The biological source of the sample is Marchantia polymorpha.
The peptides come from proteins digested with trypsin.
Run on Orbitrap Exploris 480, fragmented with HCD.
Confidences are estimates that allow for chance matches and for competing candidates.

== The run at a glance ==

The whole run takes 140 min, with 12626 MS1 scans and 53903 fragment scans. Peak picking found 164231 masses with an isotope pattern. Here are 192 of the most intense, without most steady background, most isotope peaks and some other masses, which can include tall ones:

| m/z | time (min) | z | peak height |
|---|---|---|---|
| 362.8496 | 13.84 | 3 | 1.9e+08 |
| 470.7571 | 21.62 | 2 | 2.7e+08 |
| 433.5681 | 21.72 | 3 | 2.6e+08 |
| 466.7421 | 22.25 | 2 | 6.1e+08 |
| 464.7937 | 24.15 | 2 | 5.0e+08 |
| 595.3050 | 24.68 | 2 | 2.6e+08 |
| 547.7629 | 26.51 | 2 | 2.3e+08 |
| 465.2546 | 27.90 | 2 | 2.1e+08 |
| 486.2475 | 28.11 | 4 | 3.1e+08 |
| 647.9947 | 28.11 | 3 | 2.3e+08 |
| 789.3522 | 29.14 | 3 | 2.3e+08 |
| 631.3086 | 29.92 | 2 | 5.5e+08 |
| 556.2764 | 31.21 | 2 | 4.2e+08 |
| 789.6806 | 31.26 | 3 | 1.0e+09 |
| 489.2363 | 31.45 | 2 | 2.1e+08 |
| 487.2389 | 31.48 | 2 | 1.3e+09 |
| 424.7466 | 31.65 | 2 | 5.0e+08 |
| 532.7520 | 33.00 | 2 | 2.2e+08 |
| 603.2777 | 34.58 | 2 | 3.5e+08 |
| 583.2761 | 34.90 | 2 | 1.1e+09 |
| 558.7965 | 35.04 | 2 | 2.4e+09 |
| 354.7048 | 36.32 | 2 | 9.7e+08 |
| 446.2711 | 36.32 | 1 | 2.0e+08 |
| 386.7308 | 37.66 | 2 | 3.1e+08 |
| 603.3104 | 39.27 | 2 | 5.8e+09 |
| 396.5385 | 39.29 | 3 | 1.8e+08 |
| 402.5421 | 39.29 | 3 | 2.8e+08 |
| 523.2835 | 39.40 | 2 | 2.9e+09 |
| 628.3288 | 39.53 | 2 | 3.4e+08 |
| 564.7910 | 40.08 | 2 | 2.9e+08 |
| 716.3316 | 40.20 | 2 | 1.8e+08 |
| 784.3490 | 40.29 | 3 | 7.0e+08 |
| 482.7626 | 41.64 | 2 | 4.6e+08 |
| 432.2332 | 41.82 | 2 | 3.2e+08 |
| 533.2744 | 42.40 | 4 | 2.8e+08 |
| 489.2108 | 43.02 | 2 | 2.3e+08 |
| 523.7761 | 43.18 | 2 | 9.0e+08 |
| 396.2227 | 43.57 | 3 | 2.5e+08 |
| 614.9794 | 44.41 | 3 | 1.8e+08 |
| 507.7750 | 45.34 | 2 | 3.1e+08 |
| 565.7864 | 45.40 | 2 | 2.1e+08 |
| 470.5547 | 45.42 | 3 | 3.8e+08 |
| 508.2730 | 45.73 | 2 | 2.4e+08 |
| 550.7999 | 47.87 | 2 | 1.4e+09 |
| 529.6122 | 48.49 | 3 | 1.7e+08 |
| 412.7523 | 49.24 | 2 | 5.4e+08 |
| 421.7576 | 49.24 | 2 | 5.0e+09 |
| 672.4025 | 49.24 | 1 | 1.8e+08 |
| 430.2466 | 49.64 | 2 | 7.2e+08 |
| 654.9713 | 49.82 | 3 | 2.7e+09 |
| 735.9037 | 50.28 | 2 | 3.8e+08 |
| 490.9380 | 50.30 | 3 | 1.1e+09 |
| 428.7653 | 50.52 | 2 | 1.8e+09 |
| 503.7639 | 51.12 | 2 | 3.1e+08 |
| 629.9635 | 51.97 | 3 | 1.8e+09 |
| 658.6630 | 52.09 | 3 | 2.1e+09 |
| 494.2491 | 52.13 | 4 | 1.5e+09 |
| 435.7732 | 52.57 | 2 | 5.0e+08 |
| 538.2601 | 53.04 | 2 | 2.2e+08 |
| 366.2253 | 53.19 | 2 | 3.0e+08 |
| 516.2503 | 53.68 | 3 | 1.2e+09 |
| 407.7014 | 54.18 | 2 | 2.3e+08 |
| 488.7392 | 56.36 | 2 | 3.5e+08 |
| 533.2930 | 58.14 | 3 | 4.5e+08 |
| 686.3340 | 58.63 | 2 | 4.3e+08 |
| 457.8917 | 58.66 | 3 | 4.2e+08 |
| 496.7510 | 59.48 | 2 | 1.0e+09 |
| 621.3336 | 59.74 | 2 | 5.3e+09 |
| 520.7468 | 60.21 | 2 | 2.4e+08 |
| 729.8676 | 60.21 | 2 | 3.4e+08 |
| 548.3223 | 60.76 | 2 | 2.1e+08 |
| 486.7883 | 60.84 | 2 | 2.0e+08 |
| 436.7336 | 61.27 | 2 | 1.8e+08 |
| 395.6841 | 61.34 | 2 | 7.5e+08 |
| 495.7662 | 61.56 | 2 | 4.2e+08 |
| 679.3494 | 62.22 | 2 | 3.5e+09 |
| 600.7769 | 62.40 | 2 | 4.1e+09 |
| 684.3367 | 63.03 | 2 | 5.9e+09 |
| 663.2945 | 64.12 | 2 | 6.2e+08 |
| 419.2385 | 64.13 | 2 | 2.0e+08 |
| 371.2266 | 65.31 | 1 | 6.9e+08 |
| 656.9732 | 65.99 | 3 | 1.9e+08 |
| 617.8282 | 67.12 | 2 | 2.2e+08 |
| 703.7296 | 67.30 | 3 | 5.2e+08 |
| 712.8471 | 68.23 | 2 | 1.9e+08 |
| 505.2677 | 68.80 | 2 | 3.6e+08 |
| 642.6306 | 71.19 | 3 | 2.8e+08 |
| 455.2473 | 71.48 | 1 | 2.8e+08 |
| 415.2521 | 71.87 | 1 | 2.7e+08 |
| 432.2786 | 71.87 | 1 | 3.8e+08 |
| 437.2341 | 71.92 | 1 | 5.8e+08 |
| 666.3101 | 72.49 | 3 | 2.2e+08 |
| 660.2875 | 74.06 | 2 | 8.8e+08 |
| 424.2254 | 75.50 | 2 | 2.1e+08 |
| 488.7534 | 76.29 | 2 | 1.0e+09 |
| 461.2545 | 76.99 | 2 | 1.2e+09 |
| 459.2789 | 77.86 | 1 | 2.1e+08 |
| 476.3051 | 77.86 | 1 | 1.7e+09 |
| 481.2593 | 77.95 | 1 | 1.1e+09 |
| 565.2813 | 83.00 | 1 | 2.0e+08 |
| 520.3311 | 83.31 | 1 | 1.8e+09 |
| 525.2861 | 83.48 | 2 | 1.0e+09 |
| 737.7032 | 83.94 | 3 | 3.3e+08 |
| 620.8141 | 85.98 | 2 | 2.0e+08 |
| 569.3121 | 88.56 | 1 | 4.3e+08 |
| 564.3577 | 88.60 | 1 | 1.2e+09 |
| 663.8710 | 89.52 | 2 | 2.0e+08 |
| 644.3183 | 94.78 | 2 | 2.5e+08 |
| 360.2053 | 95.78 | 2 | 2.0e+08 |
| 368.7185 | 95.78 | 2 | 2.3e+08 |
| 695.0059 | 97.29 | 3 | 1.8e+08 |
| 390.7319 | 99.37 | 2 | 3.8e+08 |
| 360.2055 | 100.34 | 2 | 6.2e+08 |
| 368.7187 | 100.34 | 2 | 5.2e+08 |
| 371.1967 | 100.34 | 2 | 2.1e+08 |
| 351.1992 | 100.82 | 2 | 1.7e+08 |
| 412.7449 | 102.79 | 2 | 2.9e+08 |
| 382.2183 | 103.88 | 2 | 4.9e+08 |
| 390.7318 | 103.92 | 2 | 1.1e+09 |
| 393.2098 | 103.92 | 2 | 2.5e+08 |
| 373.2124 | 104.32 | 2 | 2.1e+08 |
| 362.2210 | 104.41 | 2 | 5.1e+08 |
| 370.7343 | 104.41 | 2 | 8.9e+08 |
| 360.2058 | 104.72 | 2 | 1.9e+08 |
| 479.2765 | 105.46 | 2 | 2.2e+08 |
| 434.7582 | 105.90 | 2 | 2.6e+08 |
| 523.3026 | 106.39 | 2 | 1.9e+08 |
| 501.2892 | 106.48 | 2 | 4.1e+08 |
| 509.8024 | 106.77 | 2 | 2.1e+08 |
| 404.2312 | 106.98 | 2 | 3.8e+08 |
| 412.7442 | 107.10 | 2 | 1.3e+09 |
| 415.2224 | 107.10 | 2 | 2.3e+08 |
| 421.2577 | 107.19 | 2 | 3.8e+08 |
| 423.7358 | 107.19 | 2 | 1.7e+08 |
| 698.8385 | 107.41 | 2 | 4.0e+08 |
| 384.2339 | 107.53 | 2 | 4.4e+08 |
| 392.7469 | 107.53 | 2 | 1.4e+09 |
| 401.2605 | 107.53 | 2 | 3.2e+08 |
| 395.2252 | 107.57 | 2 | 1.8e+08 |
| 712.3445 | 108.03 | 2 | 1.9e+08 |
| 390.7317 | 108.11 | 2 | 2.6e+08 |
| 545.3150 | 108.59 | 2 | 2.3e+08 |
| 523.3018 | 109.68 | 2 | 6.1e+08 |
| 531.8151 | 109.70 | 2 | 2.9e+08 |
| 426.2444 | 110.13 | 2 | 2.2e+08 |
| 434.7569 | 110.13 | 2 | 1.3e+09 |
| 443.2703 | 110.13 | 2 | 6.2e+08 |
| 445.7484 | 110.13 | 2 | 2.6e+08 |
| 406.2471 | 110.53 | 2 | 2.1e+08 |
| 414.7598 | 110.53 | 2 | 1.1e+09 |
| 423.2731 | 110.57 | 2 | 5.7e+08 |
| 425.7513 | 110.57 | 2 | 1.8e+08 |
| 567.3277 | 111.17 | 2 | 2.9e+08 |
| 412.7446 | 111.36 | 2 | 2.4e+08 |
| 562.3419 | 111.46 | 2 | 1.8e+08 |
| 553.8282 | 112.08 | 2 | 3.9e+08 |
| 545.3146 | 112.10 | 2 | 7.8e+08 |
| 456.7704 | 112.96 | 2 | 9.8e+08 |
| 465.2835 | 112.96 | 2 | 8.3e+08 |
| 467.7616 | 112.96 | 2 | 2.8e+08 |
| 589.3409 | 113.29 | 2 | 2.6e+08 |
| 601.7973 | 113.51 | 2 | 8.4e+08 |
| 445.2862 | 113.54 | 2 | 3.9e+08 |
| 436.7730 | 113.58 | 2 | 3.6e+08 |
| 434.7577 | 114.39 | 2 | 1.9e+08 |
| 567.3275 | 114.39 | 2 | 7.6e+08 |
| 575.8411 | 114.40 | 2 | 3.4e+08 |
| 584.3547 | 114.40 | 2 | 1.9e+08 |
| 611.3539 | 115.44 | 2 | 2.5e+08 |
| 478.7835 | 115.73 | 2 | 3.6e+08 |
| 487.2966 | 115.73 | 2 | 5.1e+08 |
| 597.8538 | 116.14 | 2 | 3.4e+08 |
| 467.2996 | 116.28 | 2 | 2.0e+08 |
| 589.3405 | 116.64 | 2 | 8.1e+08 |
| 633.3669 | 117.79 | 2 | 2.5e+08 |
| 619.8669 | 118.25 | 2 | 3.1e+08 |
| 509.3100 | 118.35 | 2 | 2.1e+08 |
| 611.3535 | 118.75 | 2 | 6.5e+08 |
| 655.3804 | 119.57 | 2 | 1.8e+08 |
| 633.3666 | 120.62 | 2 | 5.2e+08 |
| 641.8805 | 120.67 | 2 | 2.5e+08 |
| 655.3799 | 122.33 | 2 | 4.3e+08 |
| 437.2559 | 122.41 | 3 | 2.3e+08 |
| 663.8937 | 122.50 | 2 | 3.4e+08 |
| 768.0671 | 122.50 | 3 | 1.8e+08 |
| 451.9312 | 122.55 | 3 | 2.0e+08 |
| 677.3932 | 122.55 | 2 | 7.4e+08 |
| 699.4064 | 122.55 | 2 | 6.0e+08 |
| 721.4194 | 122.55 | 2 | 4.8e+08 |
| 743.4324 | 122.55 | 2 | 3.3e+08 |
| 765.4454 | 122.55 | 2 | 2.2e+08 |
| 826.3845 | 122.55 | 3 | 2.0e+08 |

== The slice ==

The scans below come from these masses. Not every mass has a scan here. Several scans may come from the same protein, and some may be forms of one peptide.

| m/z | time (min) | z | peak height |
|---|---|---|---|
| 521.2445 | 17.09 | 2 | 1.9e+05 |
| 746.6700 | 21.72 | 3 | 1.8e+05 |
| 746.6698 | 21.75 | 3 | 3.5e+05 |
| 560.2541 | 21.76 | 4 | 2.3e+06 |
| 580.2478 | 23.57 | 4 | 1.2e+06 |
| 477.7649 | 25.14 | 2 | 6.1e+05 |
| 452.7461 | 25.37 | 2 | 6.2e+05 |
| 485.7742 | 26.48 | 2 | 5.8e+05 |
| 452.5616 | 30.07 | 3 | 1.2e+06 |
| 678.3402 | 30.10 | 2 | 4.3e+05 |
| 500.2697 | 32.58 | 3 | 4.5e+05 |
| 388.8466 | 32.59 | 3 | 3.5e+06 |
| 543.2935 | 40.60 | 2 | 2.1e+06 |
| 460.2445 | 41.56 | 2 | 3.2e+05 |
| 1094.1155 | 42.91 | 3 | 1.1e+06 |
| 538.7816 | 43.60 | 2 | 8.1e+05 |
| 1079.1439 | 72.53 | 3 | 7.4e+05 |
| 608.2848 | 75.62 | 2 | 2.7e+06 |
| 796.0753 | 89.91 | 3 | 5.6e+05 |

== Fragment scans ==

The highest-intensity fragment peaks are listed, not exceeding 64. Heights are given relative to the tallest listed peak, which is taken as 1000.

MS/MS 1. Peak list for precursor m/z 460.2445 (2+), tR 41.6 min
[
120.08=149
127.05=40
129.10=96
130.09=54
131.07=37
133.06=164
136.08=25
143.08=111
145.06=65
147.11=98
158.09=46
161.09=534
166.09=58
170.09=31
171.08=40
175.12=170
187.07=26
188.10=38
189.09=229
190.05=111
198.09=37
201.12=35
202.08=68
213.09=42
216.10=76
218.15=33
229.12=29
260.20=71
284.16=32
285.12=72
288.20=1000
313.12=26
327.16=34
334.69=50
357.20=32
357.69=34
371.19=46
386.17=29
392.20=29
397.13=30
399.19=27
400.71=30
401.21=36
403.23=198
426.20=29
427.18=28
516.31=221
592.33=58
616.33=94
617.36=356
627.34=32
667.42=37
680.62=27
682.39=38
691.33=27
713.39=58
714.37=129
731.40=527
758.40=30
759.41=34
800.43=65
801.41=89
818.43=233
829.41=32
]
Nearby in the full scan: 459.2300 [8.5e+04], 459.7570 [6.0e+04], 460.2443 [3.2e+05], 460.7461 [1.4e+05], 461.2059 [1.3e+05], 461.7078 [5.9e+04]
Sequences that fit: {"TSNTLDLR": "secure, 99%"}
Source protein: NUC153 domain-containing protein (Mp_1g25070, A0AAF6AU26)
Fragment assignments:
175.12  y1
288.20  y2
403.23  y3
516.31  y4
617.36  y5
731.40  y6
818.43  y7
189.09  b2
158.09  y1-NH3
713.39  y6-H2O
714.37  y6-NH3
357.20  y6-H2O^2+
357.69  y6-NH3^2+
800.43  y7-H2O
801.41  y7-NH3
400.71  y7-H2O^2+
401.21  y7-NH3^2+
171.08  b2-H2O
285.12  b3-H2O
386.17  b4-H2O
161.09  a2
188.10  int NT-CO
198.09  int NT-H2O
201.12  int LD-CO
202.08  int SN
216.10  int NT
229.12  int LD

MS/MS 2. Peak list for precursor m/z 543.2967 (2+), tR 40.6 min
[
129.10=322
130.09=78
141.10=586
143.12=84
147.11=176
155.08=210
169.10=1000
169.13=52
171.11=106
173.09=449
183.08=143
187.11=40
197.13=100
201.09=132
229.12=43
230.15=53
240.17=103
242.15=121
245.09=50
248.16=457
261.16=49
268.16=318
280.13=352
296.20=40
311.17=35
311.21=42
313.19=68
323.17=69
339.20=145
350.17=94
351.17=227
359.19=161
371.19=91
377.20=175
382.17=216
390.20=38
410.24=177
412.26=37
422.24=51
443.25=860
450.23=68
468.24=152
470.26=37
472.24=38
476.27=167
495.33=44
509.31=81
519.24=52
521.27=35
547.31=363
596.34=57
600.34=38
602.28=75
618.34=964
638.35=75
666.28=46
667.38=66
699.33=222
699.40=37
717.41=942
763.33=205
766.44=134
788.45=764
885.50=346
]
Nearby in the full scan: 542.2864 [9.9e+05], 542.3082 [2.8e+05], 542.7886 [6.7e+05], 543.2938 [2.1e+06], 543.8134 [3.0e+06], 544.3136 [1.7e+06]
Sequences that fit: {"EAPAVAAVETK": "secure, 99%"}
Source protein: a variant or close relative of Uncharacterized protein (MARPO_0081s0068, A0A2R6WKH0)
Fragment assignments:
147.11  y1
248.16  y2
377.20  y3
476.27  y4
547.31  y5
618.34  y6
717.41  y7
788.45  y8
885.50  y9
443.25  y9^2+
201.09  b2
468.24  b5
129.10  y1-H2O
130.09  y1-NH3
230.15  y2-H2O
359.19  y3-H2O
600.34  y6-H2O
699.40  y7-H2O
470.26  y10-NH3^2+
183.08  b2-H2O
280.13  b3-H2O
351.17  b4-H2O
450.23  b5-H2O
521.27  b6-H2O
173.09  a2
141.10  int AP-CO
169.10  int AP
229.12  int VE
242.15  int AVA
268.16  int PAV
313.19  int AVAA
339.20  int APAV
371.19  int AAVE
410.24  int PAVAA
509.31  int PAVAAV
Another precursor seems to contribute: VAKPVVGDVPM(+15.99)EEGGK, charge 3, m/z 543.28; its peaks: b2 171.11, y3 261.16, y4 390.20, b5 495.33, y5 519.24, y6 666.28, y7 763.33, b8 766.44

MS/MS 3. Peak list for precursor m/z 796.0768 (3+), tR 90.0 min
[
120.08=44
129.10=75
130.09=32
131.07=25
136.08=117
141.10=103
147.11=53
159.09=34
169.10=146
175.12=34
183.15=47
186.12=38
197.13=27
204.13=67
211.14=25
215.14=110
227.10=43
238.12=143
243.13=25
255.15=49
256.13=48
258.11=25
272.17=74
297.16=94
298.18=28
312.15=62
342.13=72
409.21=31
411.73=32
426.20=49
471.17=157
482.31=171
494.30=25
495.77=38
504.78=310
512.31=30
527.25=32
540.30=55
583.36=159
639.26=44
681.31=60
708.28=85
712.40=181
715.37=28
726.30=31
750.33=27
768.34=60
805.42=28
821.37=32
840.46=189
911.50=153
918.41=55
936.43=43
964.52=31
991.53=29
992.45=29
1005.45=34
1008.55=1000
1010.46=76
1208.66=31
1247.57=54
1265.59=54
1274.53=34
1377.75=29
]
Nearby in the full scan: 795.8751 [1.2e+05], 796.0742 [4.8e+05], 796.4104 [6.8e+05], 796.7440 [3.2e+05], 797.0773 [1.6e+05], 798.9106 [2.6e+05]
Sequences that fit: {"EISPLPEDEPASIPAQETPLPR": "secure, 99%"}
Source protein: a variant or close relative of Uncharacterized protein (MARPO_0081s0068, A0A2R6WKH0)
Fragment assignments:
175.12  y1
272.17  y2
482.31  y4
583.36  y5
712.40  y6
840.46  y7
911.50  y8
1008.55  y9
504.78  y9^2+
1208.66  y11
243.13  b2
540.30  b5
1010.46  b9
1265.59  b12
255.15  y2-NH3
411.73  y7-H2O^2+
495.77  y9-H2O^2+
312.15  b3-H2O
409.21  b4-H2O
992.45  b9-H2O
1247.57  b12-H2O
215.14  a2
512.31  a5
141.10  int PA-CO
169.10  int PA
183.15  int PL-CO
211.14  int PL
227.10  int PE
238.12  int PAS-H2O
256.13  int PAS
258.11  int QE
297.16  int PAQ
298.18  int ISP
342.13  int PED
426.20  int PAQE
471.17  int PEDE
527.25  int PAQET
639.26  int PEDEPA
681.31  int PLPEDE

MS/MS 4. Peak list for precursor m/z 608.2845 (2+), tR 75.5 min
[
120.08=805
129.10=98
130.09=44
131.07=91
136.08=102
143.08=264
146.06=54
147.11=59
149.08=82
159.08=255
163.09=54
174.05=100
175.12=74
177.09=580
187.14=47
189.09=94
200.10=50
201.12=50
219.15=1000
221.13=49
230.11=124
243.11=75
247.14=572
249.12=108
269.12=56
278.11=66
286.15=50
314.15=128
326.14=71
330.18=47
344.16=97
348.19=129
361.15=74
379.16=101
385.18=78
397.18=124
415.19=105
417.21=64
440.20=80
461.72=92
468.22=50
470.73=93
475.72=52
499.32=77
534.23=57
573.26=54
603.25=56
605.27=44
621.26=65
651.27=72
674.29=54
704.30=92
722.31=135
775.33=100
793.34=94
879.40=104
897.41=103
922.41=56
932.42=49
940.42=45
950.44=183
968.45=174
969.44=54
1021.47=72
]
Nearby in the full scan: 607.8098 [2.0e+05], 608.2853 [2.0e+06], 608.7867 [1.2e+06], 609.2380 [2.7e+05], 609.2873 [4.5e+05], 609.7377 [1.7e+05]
Sequences that fit: no confident match

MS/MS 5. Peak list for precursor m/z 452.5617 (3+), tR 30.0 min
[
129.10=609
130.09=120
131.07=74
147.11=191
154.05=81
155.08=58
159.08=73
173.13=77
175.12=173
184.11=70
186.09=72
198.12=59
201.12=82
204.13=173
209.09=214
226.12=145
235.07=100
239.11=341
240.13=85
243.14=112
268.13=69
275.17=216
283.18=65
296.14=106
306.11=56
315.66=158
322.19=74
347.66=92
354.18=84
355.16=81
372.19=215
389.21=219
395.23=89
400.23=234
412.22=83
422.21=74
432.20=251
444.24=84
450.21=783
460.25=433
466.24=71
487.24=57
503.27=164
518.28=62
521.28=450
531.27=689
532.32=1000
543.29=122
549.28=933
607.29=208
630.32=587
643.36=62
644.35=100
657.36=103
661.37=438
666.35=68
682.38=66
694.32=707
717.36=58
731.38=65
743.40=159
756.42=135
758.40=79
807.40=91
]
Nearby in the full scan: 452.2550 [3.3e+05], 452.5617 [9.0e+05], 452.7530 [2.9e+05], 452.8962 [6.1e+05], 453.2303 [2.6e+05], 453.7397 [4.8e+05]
Sequences that fit: {"HTGPGVLSM(+15.99)ANAGK": "secure, 99%"}
Source protein: Peptidyl-prolyl cis-trans isomerase (AXG93_3932s1030, A0A176VHH1)
Fragment assignments:
147.11  y1
204.13  y2
275.17  y3
389.21  y4
460.25  y5
607.29  y6
694.32  y7
347.66  y7^2+
807.40  y8
239.11  b2
296.14  b3
450.21  b5
549.28  b6
129.10  y1-H2O
130.09  y1-NH3
372.19  y4-NH3
543.29  y6-CH4SO
630.32  y7-CH4SO
315.66  y7-CH4SO^2+
743.40  y8-CH4SO
432.20  b5-H2O
531.27  b6-H2O
644.35  b7-H2O
731.38  b8-H2O
422.21  a5
521.28  a6
155.08  int GP
159.08  int TG
173.13  int LS-CO
186.09  int AN
201.12  int LS
235.07  int SM(+15.99)
306.11  int SM(+15.99)A

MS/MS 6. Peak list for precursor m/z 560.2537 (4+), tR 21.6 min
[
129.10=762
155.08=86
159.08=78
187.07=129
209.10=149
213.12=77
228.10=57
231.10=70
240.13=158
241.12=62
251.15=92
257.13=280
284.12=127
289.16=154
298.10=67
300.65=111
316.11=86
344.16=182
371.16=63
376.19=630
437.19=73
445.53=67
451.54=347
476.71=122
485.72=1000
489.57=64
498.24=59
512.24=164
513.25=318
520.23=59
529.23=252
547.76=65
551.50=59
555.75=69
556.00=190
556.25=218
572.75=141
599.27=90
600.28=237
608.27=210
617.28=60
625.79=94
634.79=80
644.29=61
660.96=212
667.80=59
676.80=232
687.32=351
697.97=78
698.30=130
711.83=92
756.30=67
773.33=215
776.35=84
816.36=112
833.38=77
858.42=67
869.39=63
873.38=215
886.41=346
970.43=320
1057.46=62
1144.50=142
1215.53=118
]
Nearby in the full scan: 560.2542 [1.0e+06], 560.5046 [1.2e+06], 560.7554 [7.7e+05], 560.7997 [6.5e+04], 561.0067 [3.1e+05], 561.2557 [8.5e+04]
Sequences that fit: {"KEGEEAELHASSPGESSHSGGR": "secure, 99%"}
Source protein: Uncharacterized protein (MARPO_0081s0068, A0A2R6WKH0)
Fragment assignments:
289.16  y3
376.19  y4
513.25  y5
257.13  y5^2+
600.28  y6
300.65  y6^2+
687.32  y7
344.16  y7^2+
816.36  y8
873.38  y9
437.19  y9^2+
970.43  y10
485.72  y10^2+
1057.46  y11
529.23  y11^2+
1144.50  y12
572.75  y12^2+
1215.53  y13
608.27  y13^2+
676.80  y14^2+
451.54  y14^3+
833.38  y17^2+
660.96  y20^3+
644.29  b6
773.33  b7
886.41  b8
512.24  b9^2+
547.76  b10^2+
634.79  b12^2+
711.83  b14^2+
776.35  b15^2+
476.71  y10-H2O^2+
520.23  y11-H2O^2+
599.27  y13-H2O^2+
667.80  y14-H2O^2+
240.13  b2-H2O
241.12  b2-NH3
756.30  b7-NH3
869.39  b8-NH3
625.79  b12-H2O^2+
858.42  a8
555.75  p-H2O^4+
556.00  p-NH3^4+
155.08  int PG
159.08  int AS
187.07  int EG
209.10  int HA
251.15  int LH
284.12  int PGE
298.10  int EGE-H2O
316.11  int EGE
371.16  int SPGE
556.25  p-NH3^4+ M+1

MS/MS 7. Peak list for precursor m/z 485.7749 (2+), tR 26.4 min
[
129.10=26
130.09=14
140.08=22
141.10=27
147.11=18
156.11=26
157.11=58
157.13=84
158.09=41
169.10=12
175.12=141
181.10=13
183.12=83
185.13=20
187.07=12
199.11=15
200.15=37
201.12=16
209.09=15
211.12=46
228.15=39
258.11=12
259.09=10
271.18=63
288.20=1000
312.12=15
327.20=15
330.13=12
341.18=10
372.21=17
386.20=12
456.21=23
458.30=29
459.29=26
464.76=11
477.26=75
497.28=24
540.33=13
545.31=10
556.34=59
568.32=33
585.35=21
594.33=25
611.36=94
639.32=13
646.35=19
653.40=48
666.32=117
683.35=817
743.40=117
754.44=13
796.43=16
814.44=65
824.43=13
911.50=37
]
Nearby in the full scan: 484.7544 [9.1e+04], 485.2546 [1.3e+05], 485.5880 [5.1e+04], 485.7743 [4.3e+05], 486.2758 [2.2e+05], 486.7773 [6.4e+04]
Sequences that fit: {"RAPTAADLR": "secure, 99%"}
Source protein: Tyrosinase copper-binding domain-containing protein (AXG93_4027s1110, A0A176W5U5)
Fragment assignments:
175.12  y1
288.20  y2
545.31  y5
646.35  y6
743.40  y7
372.21  y7^2+
814.44  y8
228.15  b2
497.28  b5
568.32  b6
683.35  b7
796.43  b8
157.11  y1-H2O
158.09  y1-NH3
271.18  y2-NH3
386.20  y3-NH3
211.12  b2-NH3
666.32  b7-NH3
200.15  a2
540.33  a6
477.26  p-NH3^2+
141.10  int AP-CO
169.10  int AP
181.10  int PT-H2O
187.07  int AD
199.11  int PT
258.11  int AAD
341.18  int APTA
456.21  int PTAAD

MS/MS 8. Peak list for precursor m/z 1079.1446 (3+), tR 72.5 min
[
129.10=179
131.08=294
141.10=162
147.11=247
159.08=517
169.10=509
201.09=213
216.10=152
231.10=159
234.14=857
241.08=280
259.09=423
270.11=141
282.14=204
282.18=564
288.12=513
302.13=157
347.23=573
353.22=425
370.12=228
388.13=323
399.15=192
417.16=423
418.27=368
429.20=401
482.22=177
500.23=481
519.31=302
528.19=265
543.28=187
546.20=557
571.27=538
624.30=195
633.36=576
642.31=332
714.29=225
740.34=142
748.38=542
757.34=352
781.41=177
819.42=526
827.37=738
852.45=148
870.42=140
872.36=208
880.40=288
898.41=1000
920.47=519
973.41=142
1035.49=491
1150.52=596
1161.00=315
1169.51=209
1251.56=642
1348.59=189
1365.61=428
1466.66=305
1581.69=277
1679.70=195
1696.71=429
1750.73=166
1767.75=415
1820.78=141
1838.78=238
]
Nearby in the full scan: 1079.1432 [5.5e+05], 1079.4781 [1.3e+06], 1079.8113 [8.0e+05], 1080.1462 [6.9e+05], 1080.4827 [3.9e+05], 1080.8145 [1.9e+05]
Sequences that fit: {"SAEEEPALAPTTEAAADDTNTDDTADNTALSK": "secure, 99%"}
Source protein: a variant or close relative of Uncharacterized protein (MARPO_0081s0068, A0A2R6WKH0)
Fragment assignments:
147.11  y1
234.14  y2
347.23  y3
418.27  y4
519.31  y5
633.36  y6
748.38  y7
819.42  y8
920.47  y9
1035.49  y10
1150.52  y11
1251.56  y12
1365.61  y13
1466.66  y14
1581.69  y15
1696.71  y16
1767.75  y17
1838.78  y18
1169.51  y23^2+
159.08  b2
288.12  b3
417.16  b4
546.20  b5
714.29  b7
827.37  b8
898.41  b9
129.10  y1-H2O
1348.59  y13-NH3
1679.70  y16-NH3
1750.73  y17-NH3
1820.78  y18-H2O
1161.00  y23-NH3^2+
270.11  b3-H2O
399.15  b4-H2O
528.19  b5-H2O
880.40  b9-H2O
131.08  a2
870.42  a9
141.10  int PA-CO
169.10  int PA
201.09  int AE
216.10  int TN
231.10  int TE
241.08  int EE-H2O
259.09  int EE
282.18  int PAL
302.13  int TEA
353.22  int PALA
370.12  int EEE-H2O
388.13  int EEE
429.20  int PTTE
500.23  int PTTEA
571.27  int PTTEAA

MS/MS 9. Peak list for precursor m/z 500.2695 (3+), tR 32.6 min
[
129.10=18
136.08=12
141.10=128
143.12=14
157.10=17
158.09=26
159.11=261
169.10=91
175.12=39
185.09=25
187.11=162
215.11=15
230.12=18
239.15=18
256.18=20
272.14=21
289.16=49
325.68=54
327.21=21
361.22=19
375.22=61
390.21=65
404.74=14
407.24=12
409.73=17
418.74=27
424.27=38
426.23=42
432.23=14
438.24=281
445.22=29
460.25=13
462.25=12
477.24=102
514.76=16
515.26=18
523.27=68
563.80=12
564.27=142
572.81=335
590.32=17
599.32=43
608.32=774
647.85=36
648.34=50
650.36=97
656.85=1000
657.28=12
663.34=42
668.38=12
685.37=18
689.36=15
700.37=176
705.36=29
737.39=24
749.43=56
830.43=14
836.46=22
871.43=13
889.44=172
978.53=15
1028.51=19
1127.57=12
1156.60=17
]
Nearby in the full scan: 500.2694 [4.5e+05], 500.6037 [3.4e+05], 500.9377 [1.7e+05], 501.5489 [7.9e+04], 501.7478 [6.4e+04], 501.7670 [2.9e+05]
Sequences that fit: {"VSPAVRPEVSSTGGR": "secure, 99%"}
Source protein: Uncharacterized protein (AXG93_1989s1040, A0A176VQH7)
Fragment assignments:
175.12  y1
289.16  y3
390.21  y4
477.24  y5
564.27  y6
663.34  y7
889.44  y9
445.22  y9^2+
523.27  y10^2+
572.81  y11^2+
608.32  y12^2+
656.85  y13^2+
438.24  y13^3+
700.37  y14^2+
187.11  b2
836.46  b8
418.74  b8^2+
158.09  y1-NH3
215.11  y2-NH3
272.14  y3-NH3
230.12  y5-H2O^2+
871.43  y9-H2O
1028.51  y10-NH3
514.76  y10-NH3^2+
1127.57  y11-NH3
563.80  y11-H2O^2+
599.32  y12-H2O^2+
647.85  y13-H2O^2+
648.34  y13-NH3^2+
169.10  b2-H2O
409.73  b8-H2O^2+
159.11  a2
157.10  int SP-CO
185.09  int SP
256.18  int VR
327.21  int AVR
424.27  int PAVR
650.36  int PAVRPE
515.26  y10-NH3^2+ M+1

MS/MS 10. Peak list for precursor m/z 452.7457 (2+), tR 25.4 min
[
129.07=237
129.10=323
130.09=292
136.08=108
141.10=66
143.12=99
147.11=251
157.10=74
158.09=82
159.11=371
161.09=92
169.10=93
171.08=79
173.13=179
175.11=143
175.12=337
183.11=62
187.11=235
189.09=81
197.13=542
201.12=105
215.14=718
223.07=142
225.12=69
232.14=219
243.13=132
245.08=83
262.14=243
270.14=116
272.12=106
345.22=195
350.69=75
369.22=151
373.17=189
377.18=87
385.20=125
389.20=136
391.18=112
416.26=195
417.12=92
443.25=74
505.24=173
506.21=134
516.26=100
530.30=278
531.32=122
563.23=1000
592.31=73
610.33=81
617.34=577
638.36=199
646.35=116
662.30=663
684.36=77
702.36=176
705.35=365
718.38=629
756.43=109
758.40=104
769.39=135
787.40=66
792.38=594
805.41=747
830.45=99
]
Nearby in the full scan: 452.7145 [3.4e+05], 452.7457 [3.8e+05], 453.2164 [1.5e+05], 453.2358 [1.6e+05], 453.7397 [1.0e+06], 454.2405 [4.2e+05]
Sequences that fit: {"VSTSNAIGR": "secure, 99%"}
Source protein: Tyrosinase copper-binding domain-containing protein (AXG93_4027s1110, A0A176W5U5)
Fragment assignments:
175.12  y1
232.14  y2
345.22  y3
416.26  y4
530.30  y5
617.34  y6
718.38  y7
805.41  y8
187.11  b2
158.09  y1-NH3
350.69  y7-H2O^2+
787.40  y8-H2O
169.10  b2-H2O
270.14  b3-H2O
159.11  a2

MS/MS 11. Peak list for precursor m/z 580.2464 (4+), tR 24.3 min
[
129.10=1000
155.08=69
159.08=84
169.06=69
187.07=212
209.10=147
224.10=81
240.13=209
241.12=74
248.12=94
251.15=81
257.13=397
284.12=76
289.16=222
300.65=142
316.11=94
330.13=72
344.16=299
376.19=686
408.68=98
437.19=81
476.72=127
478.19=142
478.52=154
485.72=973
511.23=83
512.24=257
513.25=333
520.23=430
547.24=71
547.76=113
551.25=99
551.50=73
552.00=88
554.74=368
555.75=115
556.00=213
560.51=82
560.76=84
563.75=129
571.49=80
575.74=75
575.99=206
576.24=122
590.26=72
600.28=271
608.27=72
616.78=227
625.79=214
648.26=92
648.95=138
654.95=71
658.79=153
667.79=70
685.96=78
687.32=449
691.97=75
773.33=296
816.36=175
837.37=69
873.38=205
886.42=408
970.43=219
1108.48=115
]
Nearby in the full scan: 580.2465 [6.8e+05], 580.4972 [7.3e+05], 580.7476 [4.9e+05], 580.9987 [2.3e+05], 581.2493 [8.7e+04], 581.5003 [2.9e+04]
Against scan 6, the neutral mass is about 79.97 Da heavier. The peaks in common include scan 6's y6^2+, y7, y7^2+, y8, y9, y9^2+, y10 and y10^2+. Moved by the same mass, divided by the ion's charge: scan 6's y13^2+ to 648.26, y14^3+ to 478.19.
Sequences that fit: {"KEGEEAELHASS(+79.97)PGESSHSGGR": "probable, 95%"}
Source protein: Uncharacterized protein (MARPO_0081s0068, A0A2R6WKH0)
Fragment assignments:
289.16  y3
376.19  y4
513.25  y5
257.13  y5^2+
600.28  y6
300.65  y6^2+
687.32  y7
344.16  y7^2+
816.36  y8
408.68  y8^2+
873.38  y9
437.19  y9^2+
970.43  y10
485.72  y10^2+
648.26  y13^2+
478.19  y14^3+
773.33  b7
886.42  b8
512.24  b9^2+
547.76  b10^2+
248.12  y5-H2O^2+
476.72  y10-H2O^2+
520.23  y11-H3PO4^2+
563.75  y12-H3PO4^2+
667.79  y14-H3PO4^2+
240.13  b2-H2O
241.12  b2-NH3
625.79  b12-H3PO4^2+
555.75  p-H3PO4^4+
575.74  p-H2O^4+
575.99  p-NH3^4+
155.08  int PG
159.08  int AS
169.06  int EG-H2O
187.07  int EG
209.10  int HA
251.15  int LH
284.12  int PGE
316.11  int EGE
330.13  int EEA
478.52  y14^3+ M+1
556.00  p-H3PO4^4+ M+1
576.24  p-NH3^4+ M+1

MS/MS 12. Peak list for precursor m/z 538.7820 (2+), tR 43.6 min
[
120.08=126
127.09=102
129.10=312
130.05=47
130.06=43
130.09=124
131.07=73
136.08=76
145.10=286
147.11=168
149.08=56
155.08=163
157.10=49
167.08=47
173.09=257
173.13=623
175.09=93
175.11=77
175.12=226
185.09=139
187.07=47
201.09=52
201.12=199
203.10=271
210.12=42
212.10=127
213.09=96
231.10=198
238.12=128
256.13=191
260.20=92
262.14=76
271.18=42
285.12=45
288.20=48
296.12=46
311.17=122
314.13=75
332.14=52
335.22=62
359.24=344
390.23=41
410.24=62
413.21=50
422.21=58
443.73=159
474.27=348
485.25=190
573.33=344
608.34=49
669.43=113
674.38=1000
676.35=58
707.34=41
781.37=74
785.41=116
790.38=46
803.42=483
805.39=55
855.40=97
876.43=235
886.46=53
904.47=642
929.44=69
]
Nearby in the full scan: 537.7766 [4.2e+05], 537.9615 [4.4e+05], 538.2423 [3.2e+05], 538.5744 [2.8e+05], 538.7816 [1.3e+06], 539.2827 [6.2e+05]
Sequences that fit: {"ATTETVDALR": "secure, 99%"}
Source protein: Uncharacterized protein (AXG93_763s1000, A0A176WPL4)
Fragment assignments:
175.12  y1
288.20  y2
359.24  y3
474.27  y4
573.33  y5
674.38  y6
803.42  y7
904.47  y8
173.09  b2
271.18  y2-NH3
785.41  y7-H2O
886.46  y8-H2O
443.73  y8-H2O^2+
155.08  b2-H2O
256.13  b3-H2O
145.10  a2
173.13  int TV-CO
175.11  int TT-CO
185.09  int TT-H2O
187.07  int DA
201.12  int TV
203.10  int TT
213.09  int TE-H2O
231.10  int TE
314.13  int TTE-H2O
332.14  int TTE

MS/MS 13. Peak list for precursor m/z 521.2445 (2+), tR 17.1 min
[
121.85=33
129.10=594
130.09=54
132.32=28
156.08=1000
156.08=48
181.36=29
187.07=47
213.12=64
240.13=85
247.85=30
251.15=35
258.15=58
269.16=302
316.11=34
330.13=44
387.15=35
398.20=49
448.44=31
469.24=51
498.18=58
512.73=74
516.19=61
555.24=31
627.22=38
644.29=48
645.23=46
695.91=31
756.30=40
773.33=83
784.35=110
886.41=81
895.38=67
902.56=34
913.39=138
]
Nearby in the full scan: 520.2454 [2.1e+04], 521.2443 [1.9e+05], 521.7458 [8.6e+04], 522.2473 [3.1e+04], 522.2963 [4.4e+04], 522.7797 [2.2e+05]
Against scan 6, this peptide measures about 1196.51 Da lighter. The peaks in common include scan 6's b6, b7 and b8.
Sequences that fit: {"KEGEEAELH": "secure, 99%"}
Source protein: Uncharacterized protein (MARPO_0081s0068, A0A2R6WKH0)
Fragment assignments:
156.08  y1
269.16  y2
398.20  y3
469.24  y4
784.35  y7
913.39  y8
258.15  b2
644.29  b6
773.33  b7
886.41  b8
251.15  y2-H2O
895.38  y8-H2O
240.13  b2-H2O
555.24  b5-H2O
756.30  b7-NH3
512.73  p-NH3^2+
187.07  int EG
316.11  int EGE
330.13  int EEA
387.15  int GEEA

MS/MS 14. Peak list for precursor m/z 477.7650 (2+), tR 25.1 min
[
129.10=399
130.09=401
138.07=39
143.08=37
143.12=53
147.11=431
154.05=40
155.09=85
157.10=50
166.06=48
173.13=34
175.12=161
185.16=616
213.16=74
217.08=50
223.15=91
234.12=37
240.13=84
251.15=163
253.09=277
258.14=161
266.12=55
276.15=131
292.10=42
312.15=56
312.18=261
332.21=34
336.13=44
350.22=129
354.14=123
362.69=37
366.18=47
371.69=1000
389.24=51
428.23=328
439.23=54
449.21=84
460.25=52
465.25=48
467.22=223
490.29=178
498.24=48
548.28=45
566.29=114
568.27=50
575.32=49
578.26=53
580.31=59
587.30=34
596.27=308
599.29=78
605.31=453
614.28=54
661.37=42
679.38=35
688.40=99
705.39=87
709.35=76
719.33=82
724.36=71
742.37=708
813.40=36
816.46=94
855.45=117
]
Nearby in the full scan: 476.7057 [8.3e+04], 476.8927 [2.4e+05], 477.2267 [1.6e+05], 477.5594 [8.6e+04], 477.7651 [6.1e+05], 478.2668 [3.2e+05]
Sequences that fit: {"VLHDTLEK": "secure, 99%"}
Source protein: a variant or close relative of Uncharacterized protein (MARPO_0081s0068, A0A2R6WKH0)
Fragment assignments:
147.11  y1
276.15  y2
389.24  y3
490.29  y4
605.31  y5
742.37  y6
371.69  y6^2+
855.45  y7
428.23  y7^2+
213.16  b2
350.22  b3
465.25  b4
566.29  b5
679.38  b6
129.10  y1-H2O
130.09  y1-NH3
258.14  y2-H2O
587.30  y5-H2O
724.36  y6-H2O
362.69  y6-H2O^2+
332.21  b3-H2O
548.28  b5-H2O
661.37  b6-H2O
185.16  a2
217.08  int DT
223.15  int LH-CO
251.15  int LH
253.09  int HD
336.13  int HDT-H2O
354.14  int HDT
366.18  int LHD
467.22  int LHDT

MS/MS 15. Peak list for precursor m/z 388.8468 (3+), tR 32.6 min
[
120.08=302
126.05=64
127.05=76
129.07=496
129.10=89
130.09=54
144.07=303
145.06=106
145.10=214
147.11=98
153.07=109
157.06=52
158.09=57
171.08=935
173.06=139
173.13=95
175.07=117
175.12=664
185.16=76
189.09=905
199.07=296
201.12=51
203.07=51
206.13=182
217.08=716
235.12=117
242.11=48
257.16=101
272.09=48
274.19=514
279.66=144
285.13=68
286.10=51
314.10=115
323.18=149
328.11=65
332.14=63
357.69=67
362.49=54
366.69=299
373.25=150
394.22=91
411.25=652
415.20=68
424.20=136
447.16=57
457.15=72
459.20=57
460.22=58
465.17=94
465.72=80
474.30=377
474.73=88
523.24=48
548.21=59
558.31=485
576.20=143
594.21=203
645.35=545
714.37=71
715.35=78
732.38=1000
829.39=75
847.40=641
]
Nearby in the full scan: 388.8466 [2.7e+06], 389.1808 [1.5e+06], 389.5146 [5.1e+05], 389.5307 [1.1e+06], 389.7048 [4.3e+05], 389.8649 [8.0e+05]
Sequences that fit: {"TDTDSSFHVR": "secure, 99%"}
Source protein: Uncharacterized protein (MARPO_0081s0068, A0A2R6WKH0)
Fragment assignments:
175.12  y1
274.19  y2
411.25  y3
206.13  y3^2+
558.31  y4
279.66  y4^2+
645.35  y5
323.18  y5^2+
732.38  y6
366.69  y6^2+
847.40  y7
424.20  y7^2+
474.73  y8^2+
217.08  b2
158.09  y1-NH3
257.16  y2-NH3
394.22  y3-NH3
714.37  y6-H2O
715.35  y6-NH3
357.69  y6-H2O^2+
829.39  y7-H2O
415.20  y7-H2O^2+
465.72  y8-H2O^2+
523.24  y9-H2O^2+
199.07  b2-H2O
189.09  a2
157.06  int SS-H2O
175.07  int SS
203.07  int DS
285.13  int FH
459.20  int SSFH
120.08  immonium F
Another precursor seems to contribute: HPDDEVTVVR, charge 3, m/z 389.53; its peaks: b2 235.12, y3 373.25, b4 465.17, y4 474.30, b5 594.21

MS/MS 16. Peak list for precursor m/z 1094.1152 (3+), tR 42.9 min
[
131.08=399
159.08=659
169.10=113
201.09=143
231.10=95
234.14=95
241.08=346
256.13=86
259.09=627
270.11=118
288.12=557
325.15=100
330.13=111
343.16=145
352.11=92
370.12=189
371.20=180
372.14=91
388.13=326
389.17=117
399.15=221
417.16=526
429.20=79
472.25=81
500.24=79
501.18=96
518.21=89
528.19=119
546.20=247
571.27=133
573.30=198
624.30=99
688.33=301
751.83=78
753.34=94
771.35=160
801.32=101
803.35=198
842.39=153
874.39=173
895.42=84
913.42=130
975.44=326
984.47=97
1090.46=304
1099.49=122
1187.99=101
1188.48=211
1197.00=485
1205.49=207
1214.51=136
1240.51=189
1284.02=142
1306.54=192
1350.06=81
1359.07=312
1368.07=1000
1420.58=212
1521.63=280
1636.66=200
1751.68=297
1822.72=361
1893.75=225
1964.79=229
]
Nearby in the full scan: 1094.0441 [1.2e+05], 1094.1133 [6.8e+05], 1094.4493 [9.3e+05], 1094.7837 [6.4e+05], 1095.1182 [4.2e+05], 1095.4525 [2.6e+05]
Sequences that fit: {"SAEEEPASSPTTEAAADDTNTDDTADDTTHSK": "secure, 99%"}
Source protein: a variant or close relative of Uncharacterized protein (MARPO_0081s0068, A0A2R6WKH0)
Fragment assignments:
234.14  y2
371.20  y3
472.25  y4
573.30  y5
688.33  y6
803.35  y7
874.39  y8
975.44  y9
1090.46  y10
1205.49  y11
1306.54  y12
1420.58  y13
1521.63  y14
1636.66  y15
1751.68  y16
1822.72  y17
1893.75  y18
1964.79  y19
1197.00  y23^2+
1240.51  y24^2+
1284.02  y25^2+
1368.07  y27^2+
159.08  b2
288.12  b3
417.16  b4
546.20  b5
801.32  b8
1187.99  y23-H2O^2+
1359.07  y27-H2O^2+
270.11  b3-H2O
399.15  b4-H2O
528.19  b5-H2O
131.08  a2
389.17  a4
518.21  a5
169.10  int PA
201.09  int AE
231.10  int TE
241.08  int EE-H2O
256.13  int PAS
259.09  int EE
330.13  int AEE
343.16  int PASS
370.12  int EEE-H2O
388.13  int EEE
429.20  int PTTE
500.24  int PTTEA
571.27  int PTTEAA
1188.48  y23-H2O^2+ M+1

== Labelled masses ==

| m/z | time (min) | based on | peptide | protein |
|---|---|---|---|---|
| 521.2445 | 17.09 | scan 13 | KEGEEAELH | Uncharacterized protein (A0A2R6WKH0) |
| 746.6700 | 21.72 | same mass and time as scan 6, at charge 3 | KEGEEAELHASSPGESSHSGGR | Uncharacterized protein (A0A2R6WKH0) |
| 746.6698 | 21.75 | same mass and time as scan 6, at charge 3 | KEGEEAELHASSPGESSHSGGR | Uncharacterized protein (A0A2R6WKH0) |
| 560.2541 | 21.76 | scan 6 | KEGEEAELHASSPGESSHSGGR | Uncharacterized protein (A0A2R6WKH0) |
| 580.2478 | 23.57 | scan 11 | KEGEEAELHASS(+79.97)PGESSHSGGR | Uncharacterized protein (A0A2R6WKH0) |
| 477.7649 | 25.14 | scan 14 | VLHDTLEK | a variant or close relative of Uncharacterized protein (A0A2R6WKH0) |
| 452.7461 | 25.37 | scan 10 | VSTSNAIGR | Tyrosinase copper-binding domain-containing protein (A0A176W5U5) |
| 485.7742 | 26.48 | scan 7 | RAPTAADLR | Tyrosinase copper-binding domain-containing protein (A0A176W5U5) |
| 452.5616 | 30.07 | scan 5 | HTGPGVLSM(+15.99)ANAGK | Peptidyl-prolyl cis-trans isomerase (A0A176VHH1) |
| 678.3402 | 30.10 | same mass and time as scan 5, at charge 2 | HTGPGVLSM(+15.99)ANAGK | Peptidyl-prolyl cis-trans isomerase (A0A176VHH1) |
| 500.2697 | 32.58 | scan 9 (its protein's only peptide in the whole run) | VSPAVRPEVSSTGGR | Uncharacterized protein (A0A176VQH7) (rests on one peptide) |
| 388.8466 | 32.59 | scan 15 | TDTDSSFHVR | Uncharacterized protein (A0A2R6WKH0) |
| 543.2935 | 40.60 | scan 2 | EAPAVAAVETK | a variant or close relative of Uncharacterized protein (A0A2R6WKH0) |
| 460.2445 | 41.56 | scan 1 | TSNTLDLR | NUC153 domain-containing protein (A0AAF6AU26) |
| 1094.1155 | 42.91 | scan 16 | SAEEEPASSPTTEAAADDTNTDDTADDTTHSK | a variant or close relative of Uncharacterized protein (A0A2R6WKH0) |
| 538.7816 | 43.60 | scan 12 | ATTETVDALR | Uncharacterized protein (A0A176WPL4) |
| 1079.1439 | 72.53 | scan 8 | SAEEEPALAPTTEAAADDTNTDDTADNTALSK | a variant or close relative of Uncharacterized protein (A0A2R6WKH0) |
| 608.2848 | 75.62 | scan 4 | unknown | - |
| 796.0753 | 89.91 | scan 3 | EISPLPEDEPASIPAQETPLPR | a variant or close relative of Uncharacterized protein (A0A2R6WKH0) |

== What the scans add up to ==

- Scans 2, 3, 6, 8, 11, 13, 14, 15 and 16: 8 peptides of Uncharacterized protein (MARPO_0081s0068, A0A2R6WKH0) or of its close relatives.
- Scans 7 and 10: 2 peptides of Tyrosinase copper-binding domain-containing protein (AXG93_4027s1110, A0A176W5U5). These scans cover residues 750-758 and 768-776 of its 910 residues.